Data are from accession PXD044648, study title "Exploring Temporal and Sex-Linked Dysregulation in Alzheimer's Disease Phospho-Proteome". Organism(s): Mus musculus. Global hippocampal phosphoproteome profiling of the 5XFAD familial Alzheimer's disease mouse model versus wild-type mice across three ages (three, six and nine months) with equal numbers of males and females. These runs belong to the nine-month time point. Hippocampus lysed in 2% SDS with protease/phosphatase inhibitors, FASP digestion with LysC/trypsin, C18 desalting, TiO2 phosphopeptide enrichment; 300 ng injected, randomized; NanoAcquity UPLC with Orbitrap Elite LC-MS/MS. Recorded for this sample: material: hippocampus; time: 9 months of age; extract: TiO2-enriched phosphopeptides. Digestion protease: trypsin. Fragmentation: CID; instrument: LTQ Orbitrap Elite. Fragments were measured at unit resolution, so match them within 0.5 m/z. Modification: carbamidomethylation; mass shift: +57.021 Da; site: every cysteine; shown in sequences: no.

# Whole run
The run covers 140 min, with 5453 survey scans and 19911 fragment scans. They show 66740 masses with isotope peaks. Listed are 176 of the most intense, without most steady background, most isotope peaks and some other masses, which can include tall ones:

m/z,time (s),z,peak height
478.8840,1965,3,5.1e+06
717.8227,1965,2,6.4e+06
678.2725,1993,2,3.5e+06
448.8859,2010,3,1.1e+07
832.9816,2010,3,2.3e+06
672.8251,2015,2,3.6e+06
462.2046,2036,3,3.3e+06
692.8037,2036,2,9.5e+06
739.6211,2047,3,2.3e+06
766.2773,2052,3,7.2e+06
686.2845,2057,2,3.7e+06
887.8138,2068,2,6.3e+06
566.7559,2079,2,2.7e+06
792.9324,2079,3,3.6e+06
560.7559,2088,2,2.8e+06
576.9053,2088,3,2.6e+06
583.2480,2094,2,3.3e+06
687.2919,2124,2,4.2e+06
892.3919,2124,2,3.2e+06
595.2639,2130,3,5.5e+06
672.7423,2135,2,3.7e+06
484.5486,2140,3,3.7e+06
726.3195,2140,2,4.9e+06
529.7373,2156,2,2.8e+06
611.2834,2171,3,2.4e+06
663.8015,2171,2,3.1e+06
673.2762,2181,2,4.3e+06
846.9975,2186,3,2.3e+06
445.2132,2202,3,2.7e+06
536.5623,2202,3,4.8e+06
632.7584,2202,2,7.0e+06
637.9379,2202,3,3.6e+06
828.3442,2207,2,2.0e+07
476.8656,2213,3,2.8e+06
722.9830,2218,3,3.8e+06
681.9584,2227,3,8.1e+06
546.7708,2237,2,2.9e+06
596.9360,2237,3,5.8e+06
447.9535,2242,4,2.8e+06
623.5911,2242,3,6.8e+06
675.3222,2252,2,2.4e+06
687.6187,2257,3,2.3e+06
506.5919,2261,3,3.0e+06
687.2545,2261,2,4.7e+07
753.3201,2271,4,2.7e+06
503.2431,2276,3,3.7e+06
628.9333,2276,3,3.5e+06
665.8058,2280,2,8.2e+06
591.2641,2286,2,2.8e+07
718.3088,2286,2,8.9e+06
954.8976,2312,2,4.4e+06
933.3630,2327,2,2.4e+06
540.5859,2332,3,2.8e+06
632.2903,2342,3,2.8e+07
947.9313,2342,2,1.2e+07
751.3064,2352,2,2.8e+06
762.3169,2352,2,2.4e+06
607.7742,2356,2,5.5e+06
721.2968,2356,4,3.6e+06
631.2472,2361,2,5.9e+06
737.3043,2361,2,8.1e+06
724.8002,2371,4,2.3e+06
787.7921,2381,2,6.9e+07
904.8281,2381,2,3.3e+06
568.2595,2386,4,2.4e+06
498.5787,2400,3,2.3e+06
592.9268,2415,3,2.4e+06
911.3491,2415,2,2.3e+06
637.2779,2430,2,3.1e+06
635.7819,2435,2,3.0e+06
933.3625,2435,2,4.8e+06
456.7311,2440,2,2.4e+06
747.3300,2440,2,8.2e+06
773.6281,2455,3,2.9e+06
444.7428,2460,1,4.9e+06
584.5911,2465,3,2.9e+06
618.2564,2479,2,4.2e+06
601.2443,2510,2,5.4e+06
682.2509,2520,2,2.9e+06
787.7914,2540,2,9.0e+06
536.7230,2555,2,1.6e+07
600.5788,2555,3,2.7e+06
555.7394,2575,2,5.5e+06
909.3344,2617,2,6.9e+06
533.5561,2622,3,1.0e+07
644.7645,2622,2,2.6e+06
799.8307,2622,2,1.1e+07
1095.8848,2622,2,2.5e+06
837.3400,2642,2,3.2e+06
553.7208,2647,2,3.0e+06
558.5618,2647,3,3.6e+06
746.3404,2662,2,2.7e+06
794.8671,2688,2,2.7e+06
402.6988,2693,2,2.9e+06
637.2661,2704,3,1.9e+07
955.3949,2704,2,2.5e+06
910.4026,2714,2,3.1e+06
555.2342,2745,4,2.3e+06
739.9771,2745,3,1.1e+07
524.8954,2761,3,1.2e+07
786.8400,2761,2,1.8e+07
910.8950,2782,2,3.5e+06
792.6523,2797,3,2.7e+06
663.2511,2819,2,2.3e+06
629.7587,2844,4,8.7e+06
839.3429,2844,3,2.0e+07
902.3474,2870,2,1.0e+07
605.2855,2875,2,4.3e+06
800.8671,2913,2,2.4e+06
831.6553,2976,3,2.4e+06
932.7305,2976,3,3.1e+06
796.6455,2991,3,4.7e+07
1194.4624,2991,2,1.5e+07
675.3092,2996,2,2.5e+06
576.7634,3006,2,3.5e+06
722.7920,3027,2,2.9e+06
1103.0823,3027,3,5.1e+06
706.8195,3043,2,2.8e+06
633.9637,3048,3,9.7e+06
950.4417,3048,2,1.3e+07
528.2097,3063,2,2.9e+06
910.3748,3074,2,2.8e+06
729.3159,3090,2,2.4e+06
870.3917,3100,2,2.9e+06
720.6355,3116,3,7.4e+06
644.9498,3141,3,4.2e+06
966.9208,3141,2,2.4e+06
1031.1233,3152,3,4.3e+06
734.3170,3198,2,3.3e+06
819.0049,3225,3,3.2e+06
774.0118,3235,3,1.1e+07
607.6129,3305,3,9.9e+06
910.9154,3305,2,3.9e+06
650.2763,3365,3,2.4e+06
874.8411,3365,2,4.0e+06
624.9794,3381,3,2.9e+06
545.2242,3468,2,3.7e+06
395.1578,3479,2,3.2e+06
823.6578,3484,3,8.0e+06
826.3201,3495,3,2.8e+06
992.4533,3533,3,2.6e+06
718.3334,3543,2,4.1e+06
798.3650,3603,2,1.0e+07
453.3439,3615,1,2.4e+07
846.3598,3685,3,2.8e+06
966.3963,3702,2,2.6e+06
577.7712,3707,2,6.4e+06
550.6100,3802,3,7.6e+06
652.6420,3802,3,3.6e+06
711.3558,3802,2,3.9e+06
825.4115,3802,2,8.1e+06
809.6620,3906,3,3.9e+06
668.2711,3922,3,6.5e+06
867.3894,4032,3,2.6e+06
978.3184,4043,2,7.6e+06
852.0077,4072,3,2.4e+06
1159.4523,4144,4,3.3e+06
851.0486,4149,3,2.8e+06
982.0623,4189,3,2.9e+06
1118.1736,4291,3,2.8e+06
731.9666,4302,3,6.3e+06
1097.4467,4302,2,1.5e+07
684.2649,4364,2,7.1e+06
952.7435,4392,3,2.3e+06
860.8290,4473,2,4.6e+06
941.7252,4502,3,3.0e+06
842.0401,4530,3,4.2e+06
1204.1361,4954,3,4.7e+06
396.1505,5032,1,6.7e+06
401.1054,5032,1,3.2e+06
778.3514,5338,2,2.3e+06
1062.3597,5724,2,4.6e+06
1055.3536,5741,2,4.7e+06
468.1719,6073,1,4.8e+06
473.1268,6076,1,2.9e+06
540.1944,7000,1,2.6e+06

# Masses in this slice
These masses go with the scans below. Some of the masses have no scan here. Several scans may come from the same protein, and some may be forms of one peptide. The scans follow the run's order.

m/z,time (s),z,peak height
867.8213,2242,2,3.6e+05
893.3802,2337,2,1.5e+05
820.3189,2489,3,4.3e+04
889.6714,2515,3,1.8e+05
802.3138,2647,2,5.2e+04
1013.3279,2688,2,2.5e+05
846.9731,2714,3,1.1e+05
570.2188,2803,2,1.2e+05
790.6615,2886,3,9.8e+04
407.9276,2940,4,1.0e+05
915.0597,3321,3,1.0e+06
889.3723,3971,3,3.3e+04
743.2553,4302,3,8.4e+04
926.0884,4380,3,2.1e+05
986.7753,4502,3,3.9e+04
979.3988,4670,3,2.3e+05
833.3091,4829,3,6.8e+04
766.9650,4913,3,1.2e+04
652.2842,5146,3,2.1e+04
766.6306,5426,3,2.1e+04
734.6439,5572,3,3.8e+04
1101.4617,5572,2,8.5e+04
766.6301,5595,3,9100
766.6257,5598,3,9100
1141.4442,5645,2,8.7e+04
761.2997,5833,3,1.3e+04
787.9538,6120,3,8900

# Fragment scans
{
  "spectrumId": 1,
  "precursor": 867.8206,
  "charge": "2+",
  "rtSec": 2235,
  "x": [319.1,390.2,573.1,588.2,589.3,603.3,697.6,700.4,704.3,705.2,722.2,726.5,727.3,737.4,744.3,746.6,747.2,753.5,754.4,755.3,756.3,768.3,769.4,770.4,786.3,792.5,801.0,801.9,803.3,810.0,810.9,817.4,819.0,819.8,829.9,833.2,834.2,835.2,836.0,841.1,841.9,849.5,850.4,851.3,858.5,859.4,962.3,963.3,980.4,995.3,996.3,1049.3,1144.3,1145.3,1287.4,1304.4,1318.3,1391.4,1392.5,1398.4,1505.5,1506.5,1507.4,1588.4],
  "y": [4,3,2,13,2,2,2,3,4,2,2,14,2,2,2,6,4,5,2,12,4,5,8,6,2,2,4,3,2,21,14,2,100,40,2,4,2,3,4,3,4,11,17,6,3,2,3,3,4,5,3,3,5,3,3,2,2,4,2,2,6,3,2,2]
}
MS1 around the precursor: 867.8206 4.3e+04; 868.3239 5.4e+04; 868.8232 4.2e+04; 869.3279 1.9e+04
Peaks accounted for: 319.1: y_3, 390.2: y_4, 588.2: y_6, 755.3: y_7, 1144.3: y_10, 1391.4: y_12, 1505.5: y_13, 722.2: b_6, 851.3: b_7, 980.4: b_8, 1588.4: b_14, 786.3: y_8-98, 995.3: y_9-18, 1287.4: y_11-17, 768.3: y_14-98^2+, 833.2: b_7-18, 962.3: b_8-18, 1049.3: b_9-98, 1318.3: b_12-98, 1398.4: b_12-18, 819.0: precursor-98^2+, 589.3: y_6 isotope, 756.3: y_7 isotope, 1145.3: y_10 isotope, 1392.5: y_12 isotope, 1506.5: y_13 isotope
Candidate sequences: {"TQNSCMEES(ph)PTAGDK": "very high"}

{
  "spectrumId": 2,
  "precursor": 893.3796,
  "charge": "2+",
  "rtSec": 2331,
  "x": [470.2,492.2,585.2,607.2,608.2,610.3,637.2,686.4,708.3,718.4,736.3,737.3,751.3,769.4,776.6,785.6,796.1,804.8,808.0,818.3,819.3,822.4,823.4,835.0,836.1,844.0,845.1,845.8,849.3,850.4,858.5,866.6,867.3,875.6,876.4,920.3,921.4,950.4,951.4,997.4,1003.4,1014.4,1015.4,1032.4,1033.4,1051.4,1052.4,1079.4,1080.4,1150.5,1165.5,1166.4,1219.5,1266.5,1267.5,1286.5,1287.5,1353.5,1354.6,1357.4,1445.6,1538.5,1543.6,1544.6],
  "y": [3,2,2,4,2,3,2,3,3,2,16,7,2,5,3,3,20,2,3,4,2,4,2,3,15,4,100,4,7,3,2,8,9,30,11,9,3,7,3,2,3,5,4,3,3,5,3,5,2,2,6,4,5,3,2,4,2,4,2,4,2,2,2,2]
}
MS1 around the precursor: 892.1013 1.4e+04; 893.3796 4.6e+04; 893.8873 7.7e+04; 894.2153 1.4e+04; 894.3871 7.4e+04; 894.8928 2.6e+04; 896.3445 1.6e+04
Peaks accounted for: 607.2: y_5, 736.3: y_6, 849.3: y_7, 950.4: y_8, 1051.4: y_9, 1165.5: y_10, 1353.5: y_12, 1538.5: b_14, 818.3: b_8-18, 920.3: b_9-17, 1032.4: b_10-18, 608.2: y_5 isotope, 737.3: y_6 isotope, 850.4: y_7 isotope, 921.4: b_9-17 isotope, 951.4: y_8 isotope, 1052.4: y_9 isotope, 1166.4: y_10 isotope, 1354.6: y_12 isotope
Candidate sequences: {"ESSESTNTTIEDEDTK": "very high"}

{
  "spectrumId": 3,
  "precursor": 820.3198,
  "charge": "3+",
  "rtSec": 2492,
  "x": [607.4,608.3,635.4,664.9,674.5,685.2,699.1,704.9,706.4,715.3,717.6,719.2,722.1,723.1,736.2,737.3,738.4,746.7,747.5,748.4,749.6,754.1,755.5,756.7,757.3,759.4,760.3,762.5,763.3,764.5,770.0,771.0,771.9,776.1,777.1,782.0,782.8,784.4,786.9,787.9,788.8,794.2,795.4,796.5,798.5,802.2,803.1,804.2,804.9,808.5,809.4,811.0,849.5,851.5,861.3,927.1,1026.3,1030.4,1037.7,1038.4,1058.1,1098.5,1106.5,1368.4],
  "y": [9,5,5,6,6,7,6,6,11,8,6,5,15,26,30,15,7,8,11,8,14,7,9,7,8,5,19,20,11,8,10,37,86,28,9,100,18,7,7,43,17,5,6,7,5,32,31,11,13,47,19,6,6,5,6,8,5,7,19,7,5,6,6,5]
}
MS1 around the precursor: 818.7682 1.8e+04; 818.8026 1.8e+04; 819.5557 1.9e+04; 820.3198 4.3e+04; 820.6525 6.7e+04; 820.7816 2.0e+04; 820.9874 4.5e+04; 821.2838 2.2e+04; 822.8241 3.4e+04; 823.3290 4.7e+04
Peaks accounted for: 607.4: y_5, 736.2: y_6, 849.5: y_7, 1030.4: y_8, 782.0: y_13^2+, 1037.7: y_17^2+, 1026.3: b_9, 715.3: b_13^2+, 927.1: b_16^2+, 706.4: b_13-18^2+, 787.9: precursor-98^3+, 608.3: y_5 isotope, 737.3: y_6 isotope
Candidate sequences: {"NDGVKES(ph)SESTNTT(ph)IEDEDTK": "very low", "NDGVKESS(ph)ESTNTT(ph)IEDEDTK": "very low", "NDGVKES(ph)SES(ph)TNTTIEDEDTK": "very low", "NDGVKES(ph)SESTNT(ph)TIEDEDTK": "very low"}
The fragments leave the site open.

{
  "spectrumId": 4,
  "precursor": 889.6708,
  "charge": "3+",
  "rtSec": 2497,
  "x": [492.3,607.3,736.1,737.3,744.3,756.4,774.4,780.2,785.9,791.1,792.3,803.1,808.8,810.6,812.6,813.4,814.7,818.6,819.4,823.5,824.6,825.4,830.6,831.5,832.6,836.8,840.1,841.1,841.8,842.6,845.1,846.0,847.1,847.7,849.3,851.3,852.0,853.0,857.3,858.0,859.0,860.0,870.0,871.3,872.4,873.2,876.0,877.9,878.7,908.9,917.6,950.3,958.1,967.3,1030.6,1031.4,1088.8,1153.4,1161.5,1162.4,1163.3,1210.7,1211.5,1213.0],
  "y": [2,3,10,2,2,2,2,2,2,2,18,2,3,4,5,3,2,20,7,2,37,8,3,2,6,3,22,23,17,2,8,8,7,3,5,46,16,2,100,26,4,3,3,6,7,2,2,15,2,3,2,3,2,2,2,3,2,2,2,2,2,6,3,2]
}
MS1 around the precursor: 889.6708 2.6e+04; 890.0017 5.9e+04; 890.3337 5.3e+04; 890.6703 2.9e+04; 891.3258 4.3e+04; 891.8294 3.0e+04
Peaks accounted for: 492.3: y_4, 607.3: y_5, 736.1: y_6, 849.3: y_7, 950.3: y_8, 1213.0: y_20^2+, 810.6: b_14-98^2+, 917.6: b_16-98^2+, 1161.5: b_20-98^2+, 841.1: b_21^3+ or y_21-18^3+, 857.3: precursor-98^3+, 737.3: y_6 isotope
Candidate sequences: {"KNDGVKES(ph)S(ph)ES(ph)TNTTIEDEDTK": "very low", "KNDGVKES(ph)SES(ph)T(ph)NTTIEDEDTK": "very low", "KNDGVKESS(ph)ES(ph)T(ph)NTTIEDEDTK": "very low", "KNDGVKES(ph)S(ph)EST(ph)NTTIEDEDTK": "very low"}
The fragments leave the site open.

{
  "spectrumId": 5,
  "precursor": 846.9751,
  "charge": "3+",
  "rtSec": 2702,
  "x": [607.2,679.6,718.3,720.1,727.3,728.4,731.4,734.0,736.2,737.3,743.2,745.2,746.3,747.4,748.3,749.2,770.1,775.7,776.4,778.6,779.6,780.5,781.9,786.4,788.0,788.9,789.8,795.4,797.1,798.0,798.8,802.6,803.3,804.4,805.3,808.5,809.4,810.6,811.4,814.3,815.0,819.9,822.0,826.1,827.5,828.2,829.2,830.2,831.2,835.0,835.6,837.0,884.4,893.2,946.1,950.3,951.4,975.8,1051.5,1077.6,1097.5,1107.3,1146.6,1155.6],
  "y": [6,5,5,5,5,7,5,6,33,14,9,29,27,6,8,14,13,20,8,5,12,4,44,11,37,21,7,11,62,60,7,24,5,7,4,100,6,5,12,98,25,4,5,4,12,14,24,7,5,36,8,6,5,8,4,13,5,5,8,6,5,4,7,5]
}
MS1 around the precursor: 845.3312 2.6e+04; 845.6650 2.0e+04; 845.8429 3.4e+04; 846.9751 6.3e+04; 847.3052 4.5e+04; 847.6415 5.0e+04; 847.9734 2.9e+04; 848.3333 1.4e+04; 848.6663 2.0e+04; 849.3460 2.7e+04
Peaks accounted for: 607.2: y_5, 736.2: y_6, 950.3: y_8, 1051.5: y_9, 781.9: y_13^2+, 1155.6: y_19^2+, 745.2: b_12^2+, 795.4: b_13^2+, 786.4: b_13-18^2+, 797.1: b_14-98^2+, 1097.5: b_19-98^2+, 814.3: precursor-98^3+, 737.3: y_6 isotope, 951.4: y_8 isotope
Candidate sequences: {"NDGVKES(ph)S(ph)ES(ph)TNTTIEDEDTK": "very low", "NDGVKES(ph)SES(ph)T(ph)NTTIEDEDTK": "very low", "NDGVKES(ph)S(ph)EST(ph)NTTIEDEDTK": "very low", "NDGVKESS(ph)ES(ph)T(ph)NTTIEDEDTK": "very low"}
The fragments leave the site open.

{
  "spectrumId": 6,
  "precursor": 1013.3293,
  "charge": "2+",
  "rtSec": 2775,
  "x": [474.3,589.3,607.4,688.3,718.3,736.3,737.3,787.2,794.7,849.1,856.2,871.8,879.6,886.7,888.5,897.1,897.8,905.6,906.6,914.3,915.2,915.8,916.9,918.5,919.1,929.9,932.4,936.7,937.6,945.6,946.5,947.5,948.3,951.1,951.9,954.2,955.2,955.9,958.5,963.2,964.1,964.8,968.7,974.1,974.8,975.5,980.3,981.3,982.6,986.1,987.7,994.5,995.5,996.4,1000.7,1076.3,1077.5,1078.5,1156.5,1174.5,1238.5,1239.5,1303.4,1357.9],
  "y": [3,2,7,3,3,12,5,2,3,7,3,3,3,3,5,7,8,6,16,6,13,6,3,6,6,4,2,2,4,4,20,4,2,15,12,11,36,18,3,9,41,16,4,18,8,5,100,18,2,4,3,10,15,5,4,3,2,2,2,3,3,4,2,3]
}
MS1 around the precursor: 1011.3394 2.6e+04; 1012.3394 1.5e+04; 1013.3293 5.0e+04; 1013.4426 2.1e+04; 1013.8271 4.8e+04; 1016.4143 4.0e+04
Peaks accounted for: 607.4: y_5, 736.3: y_6, 589.3: y_5-18, 718.3: y_6-18, 932.4: y_8-98, 964.1: precursor-98^2+, 737.3: y_6 isotope
Candidate sequences: {"ESS(ph)ES(ph)TNTT(ph)IEDEDTK": "very low", "ESS(ph)EST(ph)NTT(ph)IEDEDTK": "very low", "ESS(ph)ES(ph)T(ph)NTTIEDEDTK": "very low", "ESS(ph)ES(ph)TNT(ph)TIEDEDTK": "very low"}
The fragments leave the site open.

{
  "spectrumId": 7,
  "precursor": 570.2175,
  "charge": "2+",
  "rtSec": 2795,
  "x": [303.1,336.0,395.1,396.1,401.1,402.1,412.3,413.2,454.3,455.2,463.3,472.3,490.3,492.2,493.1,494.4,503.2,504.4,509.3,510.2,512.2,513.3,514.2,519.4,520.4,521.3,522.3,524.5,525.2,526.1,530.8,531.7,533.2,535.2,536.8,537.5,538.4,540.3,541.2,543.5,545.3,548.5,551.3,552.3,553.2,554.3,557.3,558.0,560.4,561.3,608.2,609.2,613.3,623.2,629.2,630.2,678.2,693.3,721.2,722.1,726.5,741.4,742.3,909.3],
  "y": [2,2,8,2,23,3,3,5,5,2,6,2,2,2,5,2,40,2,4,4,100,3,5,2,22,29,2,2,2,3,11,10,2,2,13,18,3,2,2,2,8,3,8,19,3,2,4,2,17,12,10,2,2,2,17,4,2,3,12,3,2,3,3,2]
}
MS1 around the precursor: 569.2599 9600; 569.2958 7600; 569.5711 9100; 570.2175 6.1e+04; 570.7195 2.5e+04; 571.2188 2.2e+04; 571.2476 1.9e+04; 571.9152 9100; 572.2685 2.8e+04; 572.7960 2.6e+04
Peaks accounted for: 401.1: y_3, 514.2: y_4, 629.2: y_5, 303.1: y_3-98, 413.2: b_4-98, 493.1: b_4-18, 608.2: b_5-18, 721.2: b_6-18, 521.3: precursor-98^2+, 402.1: y_3 isotope, 609.2: b_5-18 isotope, 630.2: y_5 isotope, 722.1: b_6-18 isotope
Candidate sequences: {"ETS(ph)LDIS(ph)SK": "moderate", "ETS(ph)LDISS(ph)K": "very low", "ET(ph)SLDIS(ph)SK": "very low"}
The fragments leave the site open.

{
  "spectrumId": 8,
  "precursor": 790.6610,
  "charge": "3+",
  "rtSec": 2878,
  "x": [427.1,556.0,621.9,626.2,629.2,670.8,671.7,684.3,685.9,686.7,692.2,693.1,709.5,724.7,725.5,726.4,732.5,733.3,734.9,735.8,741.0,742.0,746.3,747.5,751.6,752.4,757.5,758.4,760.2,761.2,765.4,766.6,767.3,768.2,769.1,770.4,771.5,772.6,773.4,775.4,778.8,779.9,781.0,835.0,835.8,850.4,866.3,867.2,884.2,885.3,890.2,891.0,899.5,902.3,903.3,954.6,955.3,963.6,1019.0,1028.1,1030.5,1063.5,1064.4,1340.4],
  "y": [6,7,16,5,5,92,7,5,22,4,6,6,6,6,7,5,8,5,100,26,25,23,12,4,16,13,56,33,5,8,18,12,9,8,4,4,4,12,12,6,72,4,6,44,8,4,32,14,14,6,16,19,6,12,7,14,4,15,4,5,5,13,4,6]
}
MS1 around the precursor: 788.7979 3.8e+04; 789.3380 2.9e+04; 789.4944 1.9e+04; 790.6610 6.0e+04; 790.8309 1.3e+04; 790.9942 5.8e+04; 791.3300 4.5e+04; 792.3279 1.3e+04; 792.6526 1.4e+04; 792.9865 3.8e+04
Peaks accounted for: 629.2: y_5, 760.2: y_6, 1340.4: y_12, 670.8: y_12^2+, 734.9: y_13^2+, 835.0: y_15^2+, 963.6: y_17^2+, 1028.1: y_18^2+, 902.3: b_8, 1030.5: b_9, 770.4: b_14^2+, 733.3: y_7-98, 621.9: y_12-98^2+, 890.2: y_16-18^2+, 427.1: b_4-18, 684.3: b_6-18, 884.2: b_8-18, 685.9: y_18^3+ or y_13-98^2+, 954.6: y_17-18^2+ or b_17^2+, 1063.5: y_19^2+ or b_20-98^2+, 903.3: b_8 isotope
Candidate sequences: {"EDAEEQTVKPGPEEAMS(ph)EEGK": "very high"}

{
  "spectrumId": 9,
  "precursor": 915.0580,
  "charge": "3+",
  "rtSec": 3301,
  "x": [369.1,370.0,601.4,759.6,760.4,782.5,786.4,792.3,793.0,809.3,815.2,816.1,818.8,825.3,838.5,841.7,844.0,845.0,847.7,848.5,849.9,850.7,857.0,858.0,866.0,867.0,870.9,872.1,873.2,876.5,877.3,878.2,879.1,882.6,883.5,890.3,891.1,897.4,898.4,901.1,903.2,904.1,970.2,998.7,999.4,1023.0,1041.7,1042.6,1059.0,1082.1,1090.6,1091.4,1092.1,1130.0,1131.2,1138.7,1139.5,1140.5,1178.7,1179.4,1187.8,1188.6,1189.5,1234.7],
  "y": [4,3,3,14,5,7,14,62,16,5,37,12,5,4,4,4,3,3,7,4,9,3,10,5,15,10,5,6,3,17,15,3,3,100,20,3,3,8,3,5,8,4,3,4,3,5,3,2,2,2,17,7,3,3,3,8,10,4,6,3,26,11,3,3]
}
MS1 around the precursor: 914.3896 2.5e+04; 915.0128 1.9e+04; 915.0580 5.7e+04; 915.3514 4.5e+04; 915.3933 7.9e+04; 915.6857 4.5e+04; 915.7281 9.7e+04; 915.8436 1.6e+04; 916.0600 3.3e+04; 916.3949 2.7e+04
Peaks accounted for: 601.4: y_5, 970.2: y_17^2+, 998.7: y_18^2+, 1090.6: y_20^2+, 1187.8: y_22^2+, 792.3: y_22^3+, 782.5: b_16^2+, 1234.7: b_23^2+, 815.2: y_23-98^3+, 369.1: b_4-98, 1023.0: b_20-98^2+, 759.6: y_22-98^3+ or y_21^3+, 786.4: y_22-18^3+ or y_22-17^3+, 1138.7: y_22-98^2+ or y_21^2+, 882.6: precursor-98^3+
Candidate sequences: {"MAS(ph)PPPSGPPSAAHTPFHQS(ph)PVEEK": "moderate", "MAS(ph)PPPSGPPSAAHT(ph)PFHQSPVEEK": "very low"}
The fragments leave the site open.

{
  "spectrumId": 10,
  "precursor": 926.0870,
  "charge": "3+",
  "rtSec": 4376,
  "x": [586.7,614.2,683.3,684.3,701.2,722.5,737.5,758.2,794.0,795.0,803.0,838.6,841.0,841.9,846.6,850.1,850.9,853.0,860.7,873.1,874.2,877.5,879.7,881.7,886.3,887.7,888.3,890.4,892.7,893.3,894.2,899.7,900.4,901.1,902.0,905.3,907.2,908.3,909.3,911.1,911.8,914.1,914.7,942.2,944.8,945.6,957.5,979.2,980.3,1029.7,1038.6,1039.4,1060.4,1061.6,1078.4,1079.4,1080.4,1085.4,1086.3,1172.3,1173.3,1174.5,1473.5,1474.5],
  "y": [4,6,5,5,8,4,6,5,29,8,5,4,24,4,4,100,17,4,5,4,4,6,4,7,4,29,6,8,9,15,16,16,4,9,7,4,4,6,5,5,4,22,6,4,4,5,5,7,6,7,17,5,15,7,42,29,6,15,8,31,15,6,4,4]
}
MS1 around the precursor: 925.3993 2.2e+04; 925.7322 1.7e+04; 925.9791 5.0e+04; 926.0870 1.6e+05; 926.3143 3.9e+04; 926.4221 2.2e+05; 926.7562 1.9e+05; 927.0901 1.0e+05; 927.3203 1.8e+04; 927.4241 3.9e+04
Peaks accounted for: 1085.4: y_9, 1172.3: y_10, 586.7: y_10^2+, 722.5: y_13^2+, 850.1: y_16^2+, 899.7: y_17^2+, 1038.6: y_19^2+, 701.2: b_7, 1078.4: b_10, 841.0: y_16-18^2+, 683.3: b_7-18, 1060.4: b_10-18, 794.0: b_16-18^2+, 893.3: precursor-98^3+, 1061.6: b_10-18 isotope, 1079.4: b_10 isotope, 1086.3: y_9 isotope, 1173.3: y_10 isotope
Candidate sequences: {"TEATQGLDYVPSAGTISPTS(ph)SLEEDK": "very low", "TEATQGLDYVPSAGTISPTSS(ph)LEEDK": "very low", "TEATQGLDYVPSAGTIS(ph)PTSSLEEDK": "very low"}
The fragments leave the site open.

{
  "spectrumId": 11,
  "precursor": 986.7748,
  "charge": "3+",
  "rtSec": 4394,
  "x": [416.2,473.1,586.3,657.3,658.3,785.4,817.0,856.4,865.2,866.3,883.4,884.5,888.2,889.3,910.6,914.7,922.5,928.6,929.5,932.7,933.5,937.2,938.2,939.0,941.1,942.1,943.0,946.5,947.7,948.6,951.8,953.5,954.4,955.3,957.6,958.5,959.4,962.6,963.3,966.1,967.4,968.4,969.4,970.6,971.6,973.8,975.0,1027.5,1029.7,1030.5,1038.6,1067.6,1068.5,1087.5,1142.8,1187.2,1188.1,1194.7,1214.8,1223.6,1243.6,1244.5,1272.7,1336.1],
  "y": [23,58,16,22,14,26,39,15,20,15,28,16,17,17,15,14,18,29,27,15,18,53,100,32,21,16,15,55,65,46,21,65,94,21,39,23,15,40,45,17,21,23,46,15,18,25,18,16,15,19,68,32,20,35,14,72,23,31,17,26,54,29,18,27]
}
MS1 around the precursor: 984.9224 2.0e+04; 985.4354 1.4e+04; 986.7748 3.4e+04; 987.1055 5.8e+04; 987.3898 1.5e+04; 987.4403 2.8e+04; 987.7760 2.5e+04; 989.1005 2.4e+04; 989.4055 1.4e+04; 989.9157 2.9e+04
Peaks accounted for: 416.2: y_4, 473.1: y_5, 586.3: y_6, 657.3: y_7, 785.4: y_8, 856.4: y_9, 1027.5: y_11, 946.5: y_17^2+, 1336.1: y_25^2+, 883.4: b_9, 1067.6: b_11, 1087.5: b_20^2+, 1187.2: b_22^2+, 1243.6: b_23^2+, 957.6: b_17-18^2+, 1194.7: b_23-98^2+, 1038.6: y_19^2+ or b_20-98^2+, 954.4: precursor-98^3+, 884.5: b_9 isotope, 1068.5: b_11 isotope
Candidate sequences: {"SAEPLANTVLAS(ph)ET(ph)EEEGNAQALGPTAK": "very low", "S(ph)AEPLANTVLAS(ph)ETEEEGNAQALGPTAK": "very low", "S(ph)AEPLANTVLASET(ph)EEEGNAQALGPTAK": "very low", "SAEPLANT(ph)VLAS(ph)ETEEEGNAQALGPTAK": "very low"}
The fragments leave the site open.

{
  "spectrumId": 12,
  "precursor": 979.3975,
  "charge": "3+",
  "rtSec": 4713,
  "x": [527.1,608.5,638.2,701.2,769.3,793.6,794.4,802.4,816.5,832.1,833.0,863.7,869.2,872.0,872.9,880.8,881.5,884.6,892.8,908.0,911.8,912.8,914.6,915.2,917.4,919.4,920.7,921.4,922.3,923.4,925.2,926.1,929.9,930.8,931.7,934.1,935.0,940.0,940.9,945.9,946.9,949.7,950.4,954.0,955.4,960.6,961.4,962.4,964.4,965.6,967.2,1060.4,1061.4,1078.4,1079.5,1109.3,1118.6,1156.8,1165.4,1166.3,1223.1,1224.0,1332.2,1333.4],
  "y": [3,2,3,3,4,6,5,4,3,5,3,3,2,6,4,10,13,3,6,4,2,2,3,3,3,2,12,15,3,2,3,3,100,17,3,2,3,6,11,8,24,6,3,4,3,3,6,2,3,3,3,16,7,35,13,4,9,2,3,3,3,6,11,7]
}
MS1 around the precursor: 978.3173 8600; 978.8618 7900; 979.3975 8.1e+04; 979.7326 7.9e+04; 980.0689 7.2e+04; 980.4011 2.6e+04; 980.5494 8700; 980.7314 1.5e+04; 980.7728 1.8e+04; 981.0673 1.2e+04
Peaks accounted for: 967.2: y_7, 1165.4: y_9, 1332.2: y_10, 881.5: y_15^2+, 929.9: y_16^2+, 1118.6: y_19^2+, 701.2: b_7, 1078.4: b_10, 869.2: y_7-98, 880.8: y_16-98^2+, 920.7: y_16-18^2+, 961.4: b_9-18, 946.9: precursor-98^3+, 962.4: b_9-18 isotope, 1079.5: b_10 isotope
Candidate sequences: {"TEATQGLDYVPSAGTIS(ph)PTS(ph)S(ph)LEEDK": "low", "TEATQGLDYVPSAGT(ph)ISPTS(ph)S(ph)LEEDK": "very low", "TEATQGLDYVPSAGTIS(ph)PT(ph)SS(ph)LEEDK": "very low"}
The fragments leave the site open.

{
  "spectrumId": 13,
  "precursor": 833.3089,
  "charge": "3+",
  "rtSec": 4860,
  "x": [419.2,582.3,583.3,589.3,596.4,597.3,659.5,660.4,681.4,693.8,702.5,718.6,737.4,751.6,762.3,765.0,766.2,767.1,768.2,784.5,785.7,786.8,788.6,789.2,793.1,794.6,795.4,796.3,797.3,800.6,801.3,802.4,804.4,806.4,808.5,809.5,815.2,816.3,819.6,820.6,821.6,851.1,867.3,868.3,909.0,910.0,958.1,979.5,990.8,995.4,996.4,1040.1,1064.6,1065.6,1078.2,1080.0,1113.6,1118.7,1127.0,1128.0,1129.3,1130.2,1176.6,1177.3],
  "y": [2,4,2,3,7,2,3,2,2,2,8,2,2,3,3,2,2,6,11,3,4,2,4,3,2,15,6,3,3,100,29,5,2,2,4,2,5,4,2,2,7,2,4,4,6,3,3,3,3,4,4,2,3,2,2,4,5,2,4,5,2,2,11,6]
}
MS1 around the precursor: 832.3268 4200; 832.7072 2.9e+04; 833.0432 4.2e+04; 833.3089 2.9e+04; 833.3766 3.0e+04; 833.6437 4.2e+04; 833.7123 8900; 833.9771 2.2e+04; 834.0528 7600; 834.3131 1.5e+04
Peaks accounted for: 797.3: y_6, 768.2: b_13^2+, 1176.6: b_19^2+, 800.6: precursor-98^3+
Candidate sequences: {"VAELEEEQS(ph)QGS(ph)SS(ph)YSDWVK": "very low", "VAELEEEQS(ph)QGS(ph)S(ph)SYSDWVK": "very low", "VAELEEEQS(ph)QGS(ph)SSYS(ph)DWVK": "very low", "VAELEEEQS(ph)QGSS(ph)S(ph)YSDWVK": "very low"}
The fragments leave the site open.

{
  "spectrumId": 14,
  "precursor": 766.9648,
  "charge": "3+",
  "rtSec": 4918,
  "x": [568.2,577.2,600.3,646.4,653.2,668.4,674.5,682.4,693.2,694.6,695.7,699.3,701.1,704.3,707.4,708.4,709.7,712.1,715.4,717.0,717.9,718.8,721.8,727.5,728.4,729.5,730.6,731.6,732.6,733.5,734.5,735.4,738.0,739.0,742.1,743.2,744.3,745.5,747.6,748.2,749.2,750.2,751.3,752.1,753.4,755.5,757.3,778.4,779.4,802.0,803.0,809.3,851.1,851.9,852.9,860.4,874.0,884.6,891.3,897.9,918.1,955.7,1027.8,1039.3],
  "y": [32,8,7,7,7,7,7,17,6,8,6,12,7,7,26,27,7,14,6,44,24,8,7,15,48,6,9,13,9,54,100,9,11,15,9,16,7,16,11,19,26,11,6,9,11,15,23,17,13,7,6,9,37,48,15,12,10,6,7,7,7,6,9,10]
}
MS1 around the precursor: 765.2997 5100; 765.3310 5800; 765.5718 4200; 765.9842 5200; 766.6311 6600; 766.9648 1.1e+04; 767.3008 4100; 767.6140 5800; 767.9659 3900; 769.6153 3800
Peaks accounted for: 707.4: y_6, 778.4: y_7, 891.3: y_8, 568.2: y_10^2+, 809.3: y_14^2+, 704.3: b_12^2+, 712.1: b_13-98^2+, 747.6: b_14-98^2+
Candidate sequences: {"S(ph)PESLSS(ph)PAM(ox)EDLAMEWGGK as its M+1 isotope": "low", "S(ph)PESLS(ph)SPAM(ox)EDLAMEWGGK as its M+1 isotope": "very low", "SPES(ph)LSS(ph)PAM(ox)EDLAMEWGGK as its M+1 isotope": "very low"}
The fragments leave the site open.

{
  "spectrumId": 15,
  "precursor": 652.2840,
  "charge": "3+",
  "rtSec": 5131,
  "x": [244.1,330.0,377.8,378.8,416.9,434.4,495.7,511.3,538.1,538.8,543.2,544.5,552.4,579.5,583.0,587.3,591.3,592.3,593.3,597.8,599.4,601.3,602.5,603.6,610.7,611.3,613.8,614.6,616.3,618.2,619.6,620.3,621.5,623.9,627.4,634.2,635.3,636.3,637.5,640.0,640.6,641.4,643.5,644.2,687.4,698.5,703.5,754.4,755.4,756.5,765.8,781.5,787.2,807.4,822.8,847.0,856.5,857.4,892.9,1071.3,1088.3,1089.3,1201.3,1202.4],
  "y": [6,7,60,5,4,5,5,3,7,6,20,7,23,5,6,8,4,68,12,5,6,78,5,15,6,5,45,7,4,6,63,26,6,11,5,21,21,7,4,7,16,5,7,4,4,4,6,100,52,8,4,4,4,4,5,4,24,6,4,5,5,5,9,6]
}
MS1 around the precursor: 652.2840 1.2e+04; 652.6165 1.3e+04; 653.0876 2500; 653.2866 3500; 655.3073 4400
Peaks accounted for: 244.1: y_2, 754.4: y_6, 377.8: y_6^2+, 703.5: y_13^2+, 1088.3: b_11, 1201.3: b_12, 601.3: b_12^2+, 856.5: b_16^2+, 620.3: b_7-98, 495.7: b_11-98^2+, 552.4: b_12-98^2+, 592.3: b_12-18^2+, 807.4: b_16-98^2+, 621.5: b_7-98 isotope, 755.4: y_6 isotope, 1202.4: b_12 isotope
Candidate sequences: {"S(ph)GSAS(ph)PAPGDTLPWNLPK": "low", "SGS(ph)AS(ph)PAPGDTLPWNLPK": "very low", "S(ph)GS(ph)ASPAPGDTLPWNLPK": "very low"}
The fragments leave the site open.

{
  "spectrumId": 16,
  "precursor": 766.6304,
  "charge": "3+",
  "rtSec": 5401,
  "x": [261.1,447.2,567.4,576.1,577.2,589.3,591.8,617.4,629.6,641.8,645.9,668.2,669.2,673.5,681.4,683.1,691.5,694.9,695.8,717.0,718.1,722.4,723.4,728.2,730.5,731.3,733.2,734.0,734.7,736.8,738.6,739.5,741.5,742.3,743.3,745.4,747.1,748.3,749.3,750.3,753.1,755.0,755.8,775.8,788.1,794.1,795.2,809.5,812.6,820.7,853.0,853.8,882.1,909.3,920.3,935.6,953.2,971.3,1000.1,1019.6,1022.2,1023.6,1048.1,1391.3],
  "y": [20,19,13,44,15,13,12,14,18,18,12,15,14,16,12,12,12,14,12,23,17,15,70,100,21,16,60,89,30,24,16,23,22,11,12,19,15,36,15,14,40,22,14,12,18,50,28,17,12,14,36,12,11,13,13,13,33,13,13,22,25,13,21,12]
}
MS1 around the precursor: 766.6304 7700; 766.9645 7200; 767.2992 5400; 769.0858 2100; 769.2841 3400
Peaks accounted for: 261.1: y_3, 447.2: y_4, 723.4: y_6, 794.1: y_7, 1022.2: y_9, 641.8: y_11^2+, 809.5: y_14^2+, 853.0: y_15^2+, 909.3: y_16^2+, 953.2: y_17^2+, 1391.3: b_12, 753.1: b_13^2+, 788.1: b_14^2+, 1019.6: b_17^2+, 1048.1: b_18^2+, 629.6: b_11-18^2+, 812.6: b_15-98^2+, 576.1: y_5 or y_10^2+, 734.0: precursor-98^3+, 795.2: y_7 isotope
Candidate sequences: {"S(ph)PESLSS(ph)PAMEDLAM(ox)EWGGK": "moderate", "SPES(ph)LSS(ph)PAMEDLAM(ox)EWGGK": "very low", "S(ph)PESLS(ph)SPAMEDLAM(ox)EWGGK": "very low"}
The fragments leave the site open.

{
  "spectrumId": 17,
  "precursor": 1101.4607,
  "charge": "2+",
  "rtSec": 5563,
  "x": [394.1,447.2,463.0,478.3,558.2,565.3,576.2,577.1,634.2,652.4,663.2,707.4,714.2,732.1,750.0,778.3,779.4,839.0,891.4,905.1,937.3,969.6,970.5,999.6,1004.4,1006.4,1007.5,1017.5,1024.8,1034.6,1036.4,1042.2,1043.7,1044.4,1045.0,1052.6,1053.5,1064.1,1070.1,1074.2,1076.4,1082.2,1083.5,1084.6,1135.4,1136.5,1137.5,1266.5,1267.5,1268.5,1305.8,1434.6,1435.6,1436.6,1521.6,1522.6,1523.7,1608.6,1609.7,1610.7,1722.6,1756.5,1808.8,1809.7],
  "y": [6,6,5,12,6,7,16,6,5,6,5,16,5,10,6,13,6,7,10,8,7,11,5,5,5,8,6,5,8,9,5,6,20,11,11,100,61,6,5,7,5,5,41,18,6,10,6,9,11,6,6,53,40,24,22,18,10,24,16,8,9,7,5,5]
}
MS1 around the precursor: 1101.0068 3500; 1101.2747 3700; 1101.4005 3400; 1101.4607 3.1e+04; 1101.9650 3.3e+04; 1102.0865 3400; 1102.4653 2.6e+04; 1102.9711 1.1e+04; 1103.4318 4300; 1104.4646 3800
Peaks accounted for: 447.2: y_4, 707.4: y_6, 778.3: y_7, 891.4: y_8, 1006.4: y_9, 1135.4: y_10, 1266.5: y_11, 1434.6: y_13, 1521.6: y_14, 1808.8: y_17, 905.1: y_17^2+, 969.6: y_18^2+, 394.1: b_3, 558.2: y_5-18, 463.0: b_4-18, 663.2: b_6-18, 576.2: y_5 or b_5-18, 1608.6: y_15 or b_15-18, 1052.6: precursor-98^2+, 779.4: y_7 isotope, 1007.5: y_9 isotope, 1435.6: y_13 isotope, 1522.6: y_14 isotope, 1809.7: y_17 isotope
Candidate sequences: {"S(ph)PESLSSPAMEDLAMEWGGK": "very high"}

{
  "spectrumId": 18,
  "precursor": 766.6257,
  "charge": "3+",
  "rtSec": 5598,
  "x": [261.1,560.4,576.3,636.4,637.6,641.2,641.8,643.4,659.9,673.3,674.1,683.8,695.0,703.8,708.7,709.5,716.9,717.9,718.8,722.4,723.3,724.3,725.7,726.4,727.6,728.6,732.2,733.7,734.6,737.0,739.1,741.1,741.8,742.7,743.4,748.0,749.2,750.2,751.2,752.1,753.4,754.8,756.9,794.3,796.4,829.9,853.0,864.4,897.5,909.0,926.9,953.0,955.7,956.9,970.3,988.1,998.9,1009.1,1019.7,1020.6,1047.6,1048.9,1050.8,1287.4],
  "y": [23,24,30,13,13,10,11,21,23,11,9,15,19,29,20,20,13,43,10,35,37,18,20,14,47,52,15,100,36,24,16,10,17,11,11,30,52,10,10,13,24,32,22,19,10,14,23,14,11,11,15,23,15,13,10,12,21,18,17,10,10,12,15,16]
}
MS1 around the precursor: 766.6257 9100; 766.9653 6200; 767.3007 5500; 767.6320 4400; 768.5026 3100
Peaks accounted for: 261.1: y_3, 723.3: y_6, 794.3: y_7, 641.8: y_11^2+, 725.7: y_13^2+, 953.0: y_17^2+, 703.8: b_13-98^2+, 970.3: b_17-98^2+, 998.9: b_18-98^2+, 576.3: y_5 or y_10^2+, 853.0: y_15^2+ or b_15-18^2+, 733.7: precursor-98^3+, 724.3: y_6 isotope
Candidate sequences: {"S(ph)PESLSS(ph)PAMEDLAM(ox)EWGGK": "low", "S(ph)PES(ph)LSSPAMEDLAM(ox)EWGGK": "very low", "S(ph)PESLS(ph)SPAMEDLAM(ox)EWGGK": "very low", "SPES(ph)LSS(ph)PAMEDLAM(ox)EWGGK": "very low"}
The fragments leave the site open.

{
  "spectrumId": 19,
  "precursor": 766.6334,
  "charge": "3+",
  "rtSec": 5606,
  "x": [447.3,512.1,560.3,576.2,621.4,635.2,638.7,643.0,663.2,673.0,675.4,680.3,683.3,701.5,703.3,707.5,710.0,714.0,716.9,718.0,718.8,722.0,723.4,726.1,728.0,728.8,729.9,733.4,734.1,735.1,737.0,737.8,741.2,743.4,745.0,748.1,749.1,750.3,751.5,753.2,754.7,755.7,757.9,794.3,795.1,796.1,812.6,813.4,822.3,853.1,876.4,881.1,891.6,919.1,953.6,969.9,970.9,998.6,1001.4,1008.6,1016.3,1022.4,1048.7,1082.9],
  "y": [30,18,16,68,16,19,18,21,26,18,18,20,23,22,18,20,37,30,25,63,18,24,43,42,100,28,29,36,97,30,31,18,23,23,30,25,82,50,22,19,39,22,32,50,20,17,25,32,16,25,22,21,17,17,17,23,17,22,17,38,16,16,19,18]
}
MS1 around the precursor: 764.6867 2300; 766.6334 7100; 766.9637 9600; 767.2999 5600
Peaks accounted for: 447.3: y_4, 723.4: y_6, 794.3: y_7, 1022.4: y_9, 726.1: y_13^2+, 1016.3: b_9, 638.7: b_11^2+, 663.2: b_6-18, 576.2: y_5 or y_10^2+, 853.1: y_15^2+ or b_15-18^2+, 734.1: precursor-98^3+, 795.1: y_7 isotope
Candidate sequences: {"S(ph)PESLSS(ph)PAMEDLAM(ox)EWGGK": "very low", "SPES(ph)LSS(ph)PAMEDLAM(ox)EWGGK": "very low", "S(ph)PES(ph)LSSPAMEDLAM(ox)EWGGK": "very low", "S(ph)PESLS(ph)SPAMEDLAM(ox)EWGGK": "very low"}
The fragments leave the site open.

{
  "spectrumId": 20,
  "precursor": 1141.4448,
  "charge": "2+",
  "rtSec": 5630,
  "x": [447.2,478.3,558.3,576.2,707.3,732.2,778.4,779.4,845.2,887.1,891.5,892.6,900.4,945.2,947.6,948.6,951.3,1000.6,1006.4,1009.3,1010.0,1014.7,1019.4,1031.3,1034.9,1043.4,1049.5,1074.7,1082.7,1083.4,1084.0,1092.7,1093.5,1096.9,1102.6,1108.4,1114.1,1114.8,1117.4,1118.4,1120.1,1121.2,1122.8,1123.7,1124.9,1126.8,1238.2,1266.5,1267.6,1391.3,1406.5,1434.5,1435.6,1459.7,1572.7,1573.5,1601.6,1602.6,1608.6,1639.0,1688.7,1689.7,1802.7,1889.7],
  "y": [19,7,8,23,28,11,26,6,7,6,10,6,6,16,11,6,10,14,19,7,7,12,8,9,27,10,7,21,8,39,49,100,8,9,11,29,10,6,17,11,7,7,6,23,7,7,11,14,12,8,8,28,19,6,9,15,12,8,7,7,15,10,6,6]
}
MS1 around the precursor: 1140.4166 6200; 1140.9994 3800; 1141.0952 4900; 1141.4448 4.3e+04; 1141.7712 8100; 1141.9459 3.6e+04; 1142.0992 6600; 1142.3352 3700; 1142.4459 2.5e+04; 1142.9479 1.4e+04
Relative to scan 17, the neutral mass is about 79.97 Da heavier. The peaks in common include scan 17's y_4, y_6, y_7, y_8, y_9, y_11 and y_13. Moved by the same mass: that scan's y_14 to 1601.6.
Peaks accounted for: 447.2: y_4, 576.2: y_5, 707.3: y_6, 778.4: y_7, 891.5: y_8, 1006.4: y_9, 1266.5: y_11, 1434.5: y_13, 1601.6: y_14, 1688.7: y_15, 945.2: b_8, 1391.3: b_12, 558.3: y_5-18, 1000.6: y_18-18^2+, 1049.5: b_10-98, 1406.5: b_13-98, 1608.6: b_15-98, 1092.7: precursor-98^2+, 779.4: y_7 isotope, 892.6: y_8 isotope, 1267.6: y_11 isotope, 1435.6: y_13 isotope, 1602.6: y_14 isotope, 1689.7: y_15 isotope
Candidate sequences: {"S(ph)PESLSS(ph)PAMEDLAMEWGGK": "moderate", "SPESLS(ph)S(ph)PAMEDLAMEWGGK": "very low", "S(ph)PESLS(ph)SPAMEDLAMEWGGK": "very low", "SPES(ph)LSS(ph)PAMEDLAMEWGGK": "very low"}
The fragments leave the site open.

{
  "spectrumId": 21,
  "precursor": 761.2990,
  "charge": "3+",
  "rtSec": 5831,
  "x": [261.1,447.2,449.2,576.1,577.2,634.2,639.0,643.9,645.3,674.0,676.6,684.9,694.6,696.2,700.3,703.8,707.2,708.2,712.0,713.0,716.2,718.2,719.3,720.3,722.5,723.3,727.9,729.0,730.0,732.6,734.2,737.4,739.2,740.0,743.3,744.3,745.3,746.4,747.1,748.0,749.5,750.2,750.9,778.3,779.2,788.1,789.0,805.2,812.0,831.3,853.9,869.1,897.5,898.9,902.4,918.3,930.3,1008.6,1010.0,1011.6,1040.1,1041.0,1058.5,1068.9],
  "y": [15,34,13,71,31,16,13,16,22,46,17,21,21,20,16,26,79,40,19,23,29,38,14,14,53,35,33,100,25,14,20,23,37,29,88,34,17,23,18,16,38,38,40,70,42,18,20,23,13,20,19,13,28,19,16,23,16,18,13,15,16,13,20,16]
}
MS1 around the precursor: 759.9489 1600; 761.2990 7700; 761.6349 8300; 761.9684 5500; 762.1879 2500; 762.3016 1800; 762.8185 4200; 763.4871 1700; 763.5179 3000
Peaks accounted for: 261.1: y_3, 447.2: y_4, 707.2: y_6, 778.3: y_7, 634.2: y_11^2+, 718.2: y_13^2+, 674.0: b_5, 696.2: b_12^2+, 853.9: b_15^2+, 1011.6: b_17^2+, 1040.1: b_18^2+, 750.2: b_7-98, 703.8: b_13-98^2+, 739.2: b_14-98^2+, 576.1: b_5-98 or y_5, 918.3: b_9-98 or b_16^2+, 729.0: precursor-98^3+, 708.2: y_6 isotope, 779.2: y_7 isotope
Candidate sequences: {"S(ph)PES(ph)LSSPAMEDLAMEWGGK": "very low", "S(ph)PESLSS(ph)PAMEDLAMEWGGK": "very low", "S(ph)PESLS(ph)SPAMEDLAMEWGGK": "very low", "SPES(ph)LSS(ph)PAMEDLAMEWGGK": "very low"}
The fragments leave the site open.

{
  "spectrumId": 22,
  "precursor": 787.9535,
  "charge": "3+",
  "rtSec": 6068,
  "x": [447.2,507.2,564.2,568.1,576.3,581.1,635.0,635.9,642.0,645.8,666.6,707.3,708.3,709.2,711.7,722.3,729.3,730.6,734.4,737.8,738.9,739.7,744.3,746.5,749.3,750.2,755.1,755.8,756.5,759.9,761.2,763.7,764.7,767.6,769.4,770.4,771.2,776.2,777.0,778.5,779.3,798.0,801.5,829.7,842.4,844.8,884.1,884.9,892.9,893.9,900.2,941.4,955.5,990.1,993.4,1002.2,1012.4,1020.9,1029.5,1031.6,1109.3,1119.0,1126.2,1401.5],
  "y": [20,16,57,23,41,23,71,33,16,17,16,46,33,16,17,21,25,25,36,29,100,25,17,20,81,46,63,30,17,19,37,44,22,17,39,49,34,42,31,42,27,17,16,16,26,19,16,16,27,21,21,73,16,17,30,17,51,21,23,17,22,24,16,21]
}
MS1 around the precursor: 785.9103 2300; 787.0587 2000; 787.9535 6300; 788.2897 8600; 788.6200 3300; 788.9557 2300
Peaks accounted for: 447.2: y_4, 576.3: y_5, 707.3: y_6, 778.5: y_7, 801.5: y_14^2+, 941.4: y_16^2+, 761.2: b_6, 844.8: b_15-98^2+, 884.9: y_15^2+ or b_15-18^2+, 755.1: precursor-98^3+
Candidate sequences: {"S(ph)PESLS(ph)S(ph)PAMEDLAMEWGGK": "very low", "S(ph)PES(ph)LSS(ph)PAMEDLAMEWGGK": "very low", "SPES(ph)LS(ph)S(ph)PAMEDLAMEWGGK": "very low"}
The fragments leave the site open.

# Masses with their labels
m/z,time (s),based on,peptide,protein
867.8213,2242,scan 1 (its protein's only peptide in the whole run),TQNSCMEES(ph)PTAGDK,Slc24a2 (rests on one peptide)
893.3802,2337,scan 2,ESSESTNTTIEDEDTK,Camk2a
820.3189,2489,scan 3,NDGVKES(ph)SESTNTT(ph)IEDEDTK (only a guess),"Camk2a, if the peptide is right"
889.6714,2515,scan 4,KNDGVKES(ph)S(ph)ES(ph)TNTTIEDEDTK (only a guess),"Camk2a, if the peptide is right"
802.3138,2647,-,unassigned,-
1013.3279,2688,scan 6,ESS(ph)ES(ph)TNTT(ph)IEDEDTK (only a guess),"Camk2a, if the peptide is right"
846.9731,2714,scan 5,NDGVKES(ph)S(ph)ES(ph)TNTTIEDEDTK (only a guess),"Camk2a, if the peptide is right"
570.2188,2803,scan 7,ETS(ph)LDIS(ph)SK (site uncertain),Map1a
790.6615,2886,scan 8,EDAEEQTVKPGPEEAMS(ph)EEGK,Map1a
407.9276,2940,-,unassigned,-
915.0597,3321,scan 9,MAS(ph)PPPSGPPSAAHTPFHQS(ph)PVEEK (site uncertain),Map1a
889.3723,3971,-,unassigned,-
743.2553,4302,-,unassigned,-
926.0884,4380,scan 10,TEATQGLDYVPSAGTISPTS(ph)SLEEDK (site uncertain),Map1a
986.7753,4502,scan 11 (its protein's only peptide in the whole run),SAEPLANTVLAS(ph)ET(ph)EEEGNAQALGPTAK (only a guess),"Tcof1, if the peptide is right (rests on one peptide)"
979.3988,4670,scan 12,TEATQGLDYVPSAGTIS(ph)PTS(ph)S(ph)LEEDK (uncertain),"Map1a, if the peptide is right"
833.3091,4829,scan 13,VAELEEEQS(ph)QGS(ph)SS(ph)YSDWVK (only a guess),"Map1a, if the peptide is right"
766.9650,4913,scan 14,S(ph)PESLSS(ph)PAM(ox)EDLAMEWGGK as its M+1 isotope (uncertain),"Map1a, if the peptide is right"
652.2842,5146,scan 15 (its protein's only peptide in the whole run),S(ph)GSAS(ph)PAPGDTLPWNLPK (site uncertain),Dst (rests on one peptide)
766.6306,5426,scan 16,S(ph)PESLSS(ph)PAMEDLAM(ox)EWGGK (site uncertain),Map1a
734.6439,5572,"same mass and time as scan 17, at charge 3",S(ph)PESLSSPAMEDLAMEWGGK,Map1a
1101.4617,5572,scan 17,S(ph)PESLSSPAMEDLAMEWGGK,Map1a
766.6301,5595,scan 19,S(ph)PESLSS(ph)PAMEDLAM(ox)EWGGK (only a guess),"Map1a, if the peptide is right"
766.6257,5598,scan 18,S(ph)PESLSS(ph)PAMEDLAM(ox)EWGGK (site uncertain),Map1a
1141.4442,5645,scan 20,S(ph)PESLSS(ph)PAMEDLAMEWGGK (site uncertain),Map1a
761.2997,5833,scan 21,S(ph)PES(ph)LSSPAMEDLAMEWGGK (site uncertain),Map1a
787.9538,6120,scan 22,S(ph)PESLS(ph)S(ph)PAMEDLAMEWGGK (only a guess),"Map1a, if the peptide is right"

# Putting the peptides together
- Scans 7, 8, 9, 10, 16, 17, 18, 20 and 21: 5 peptides of Microtubule-associated protein 1A (Map1a, Q9QYR6). These scans cover residues 879-904, 989-1013, 1036-1056, 1194-1202 and 1310-1329 of its 2776 residues. Scans 12, 13, 14, 19 and 22 may belong here too.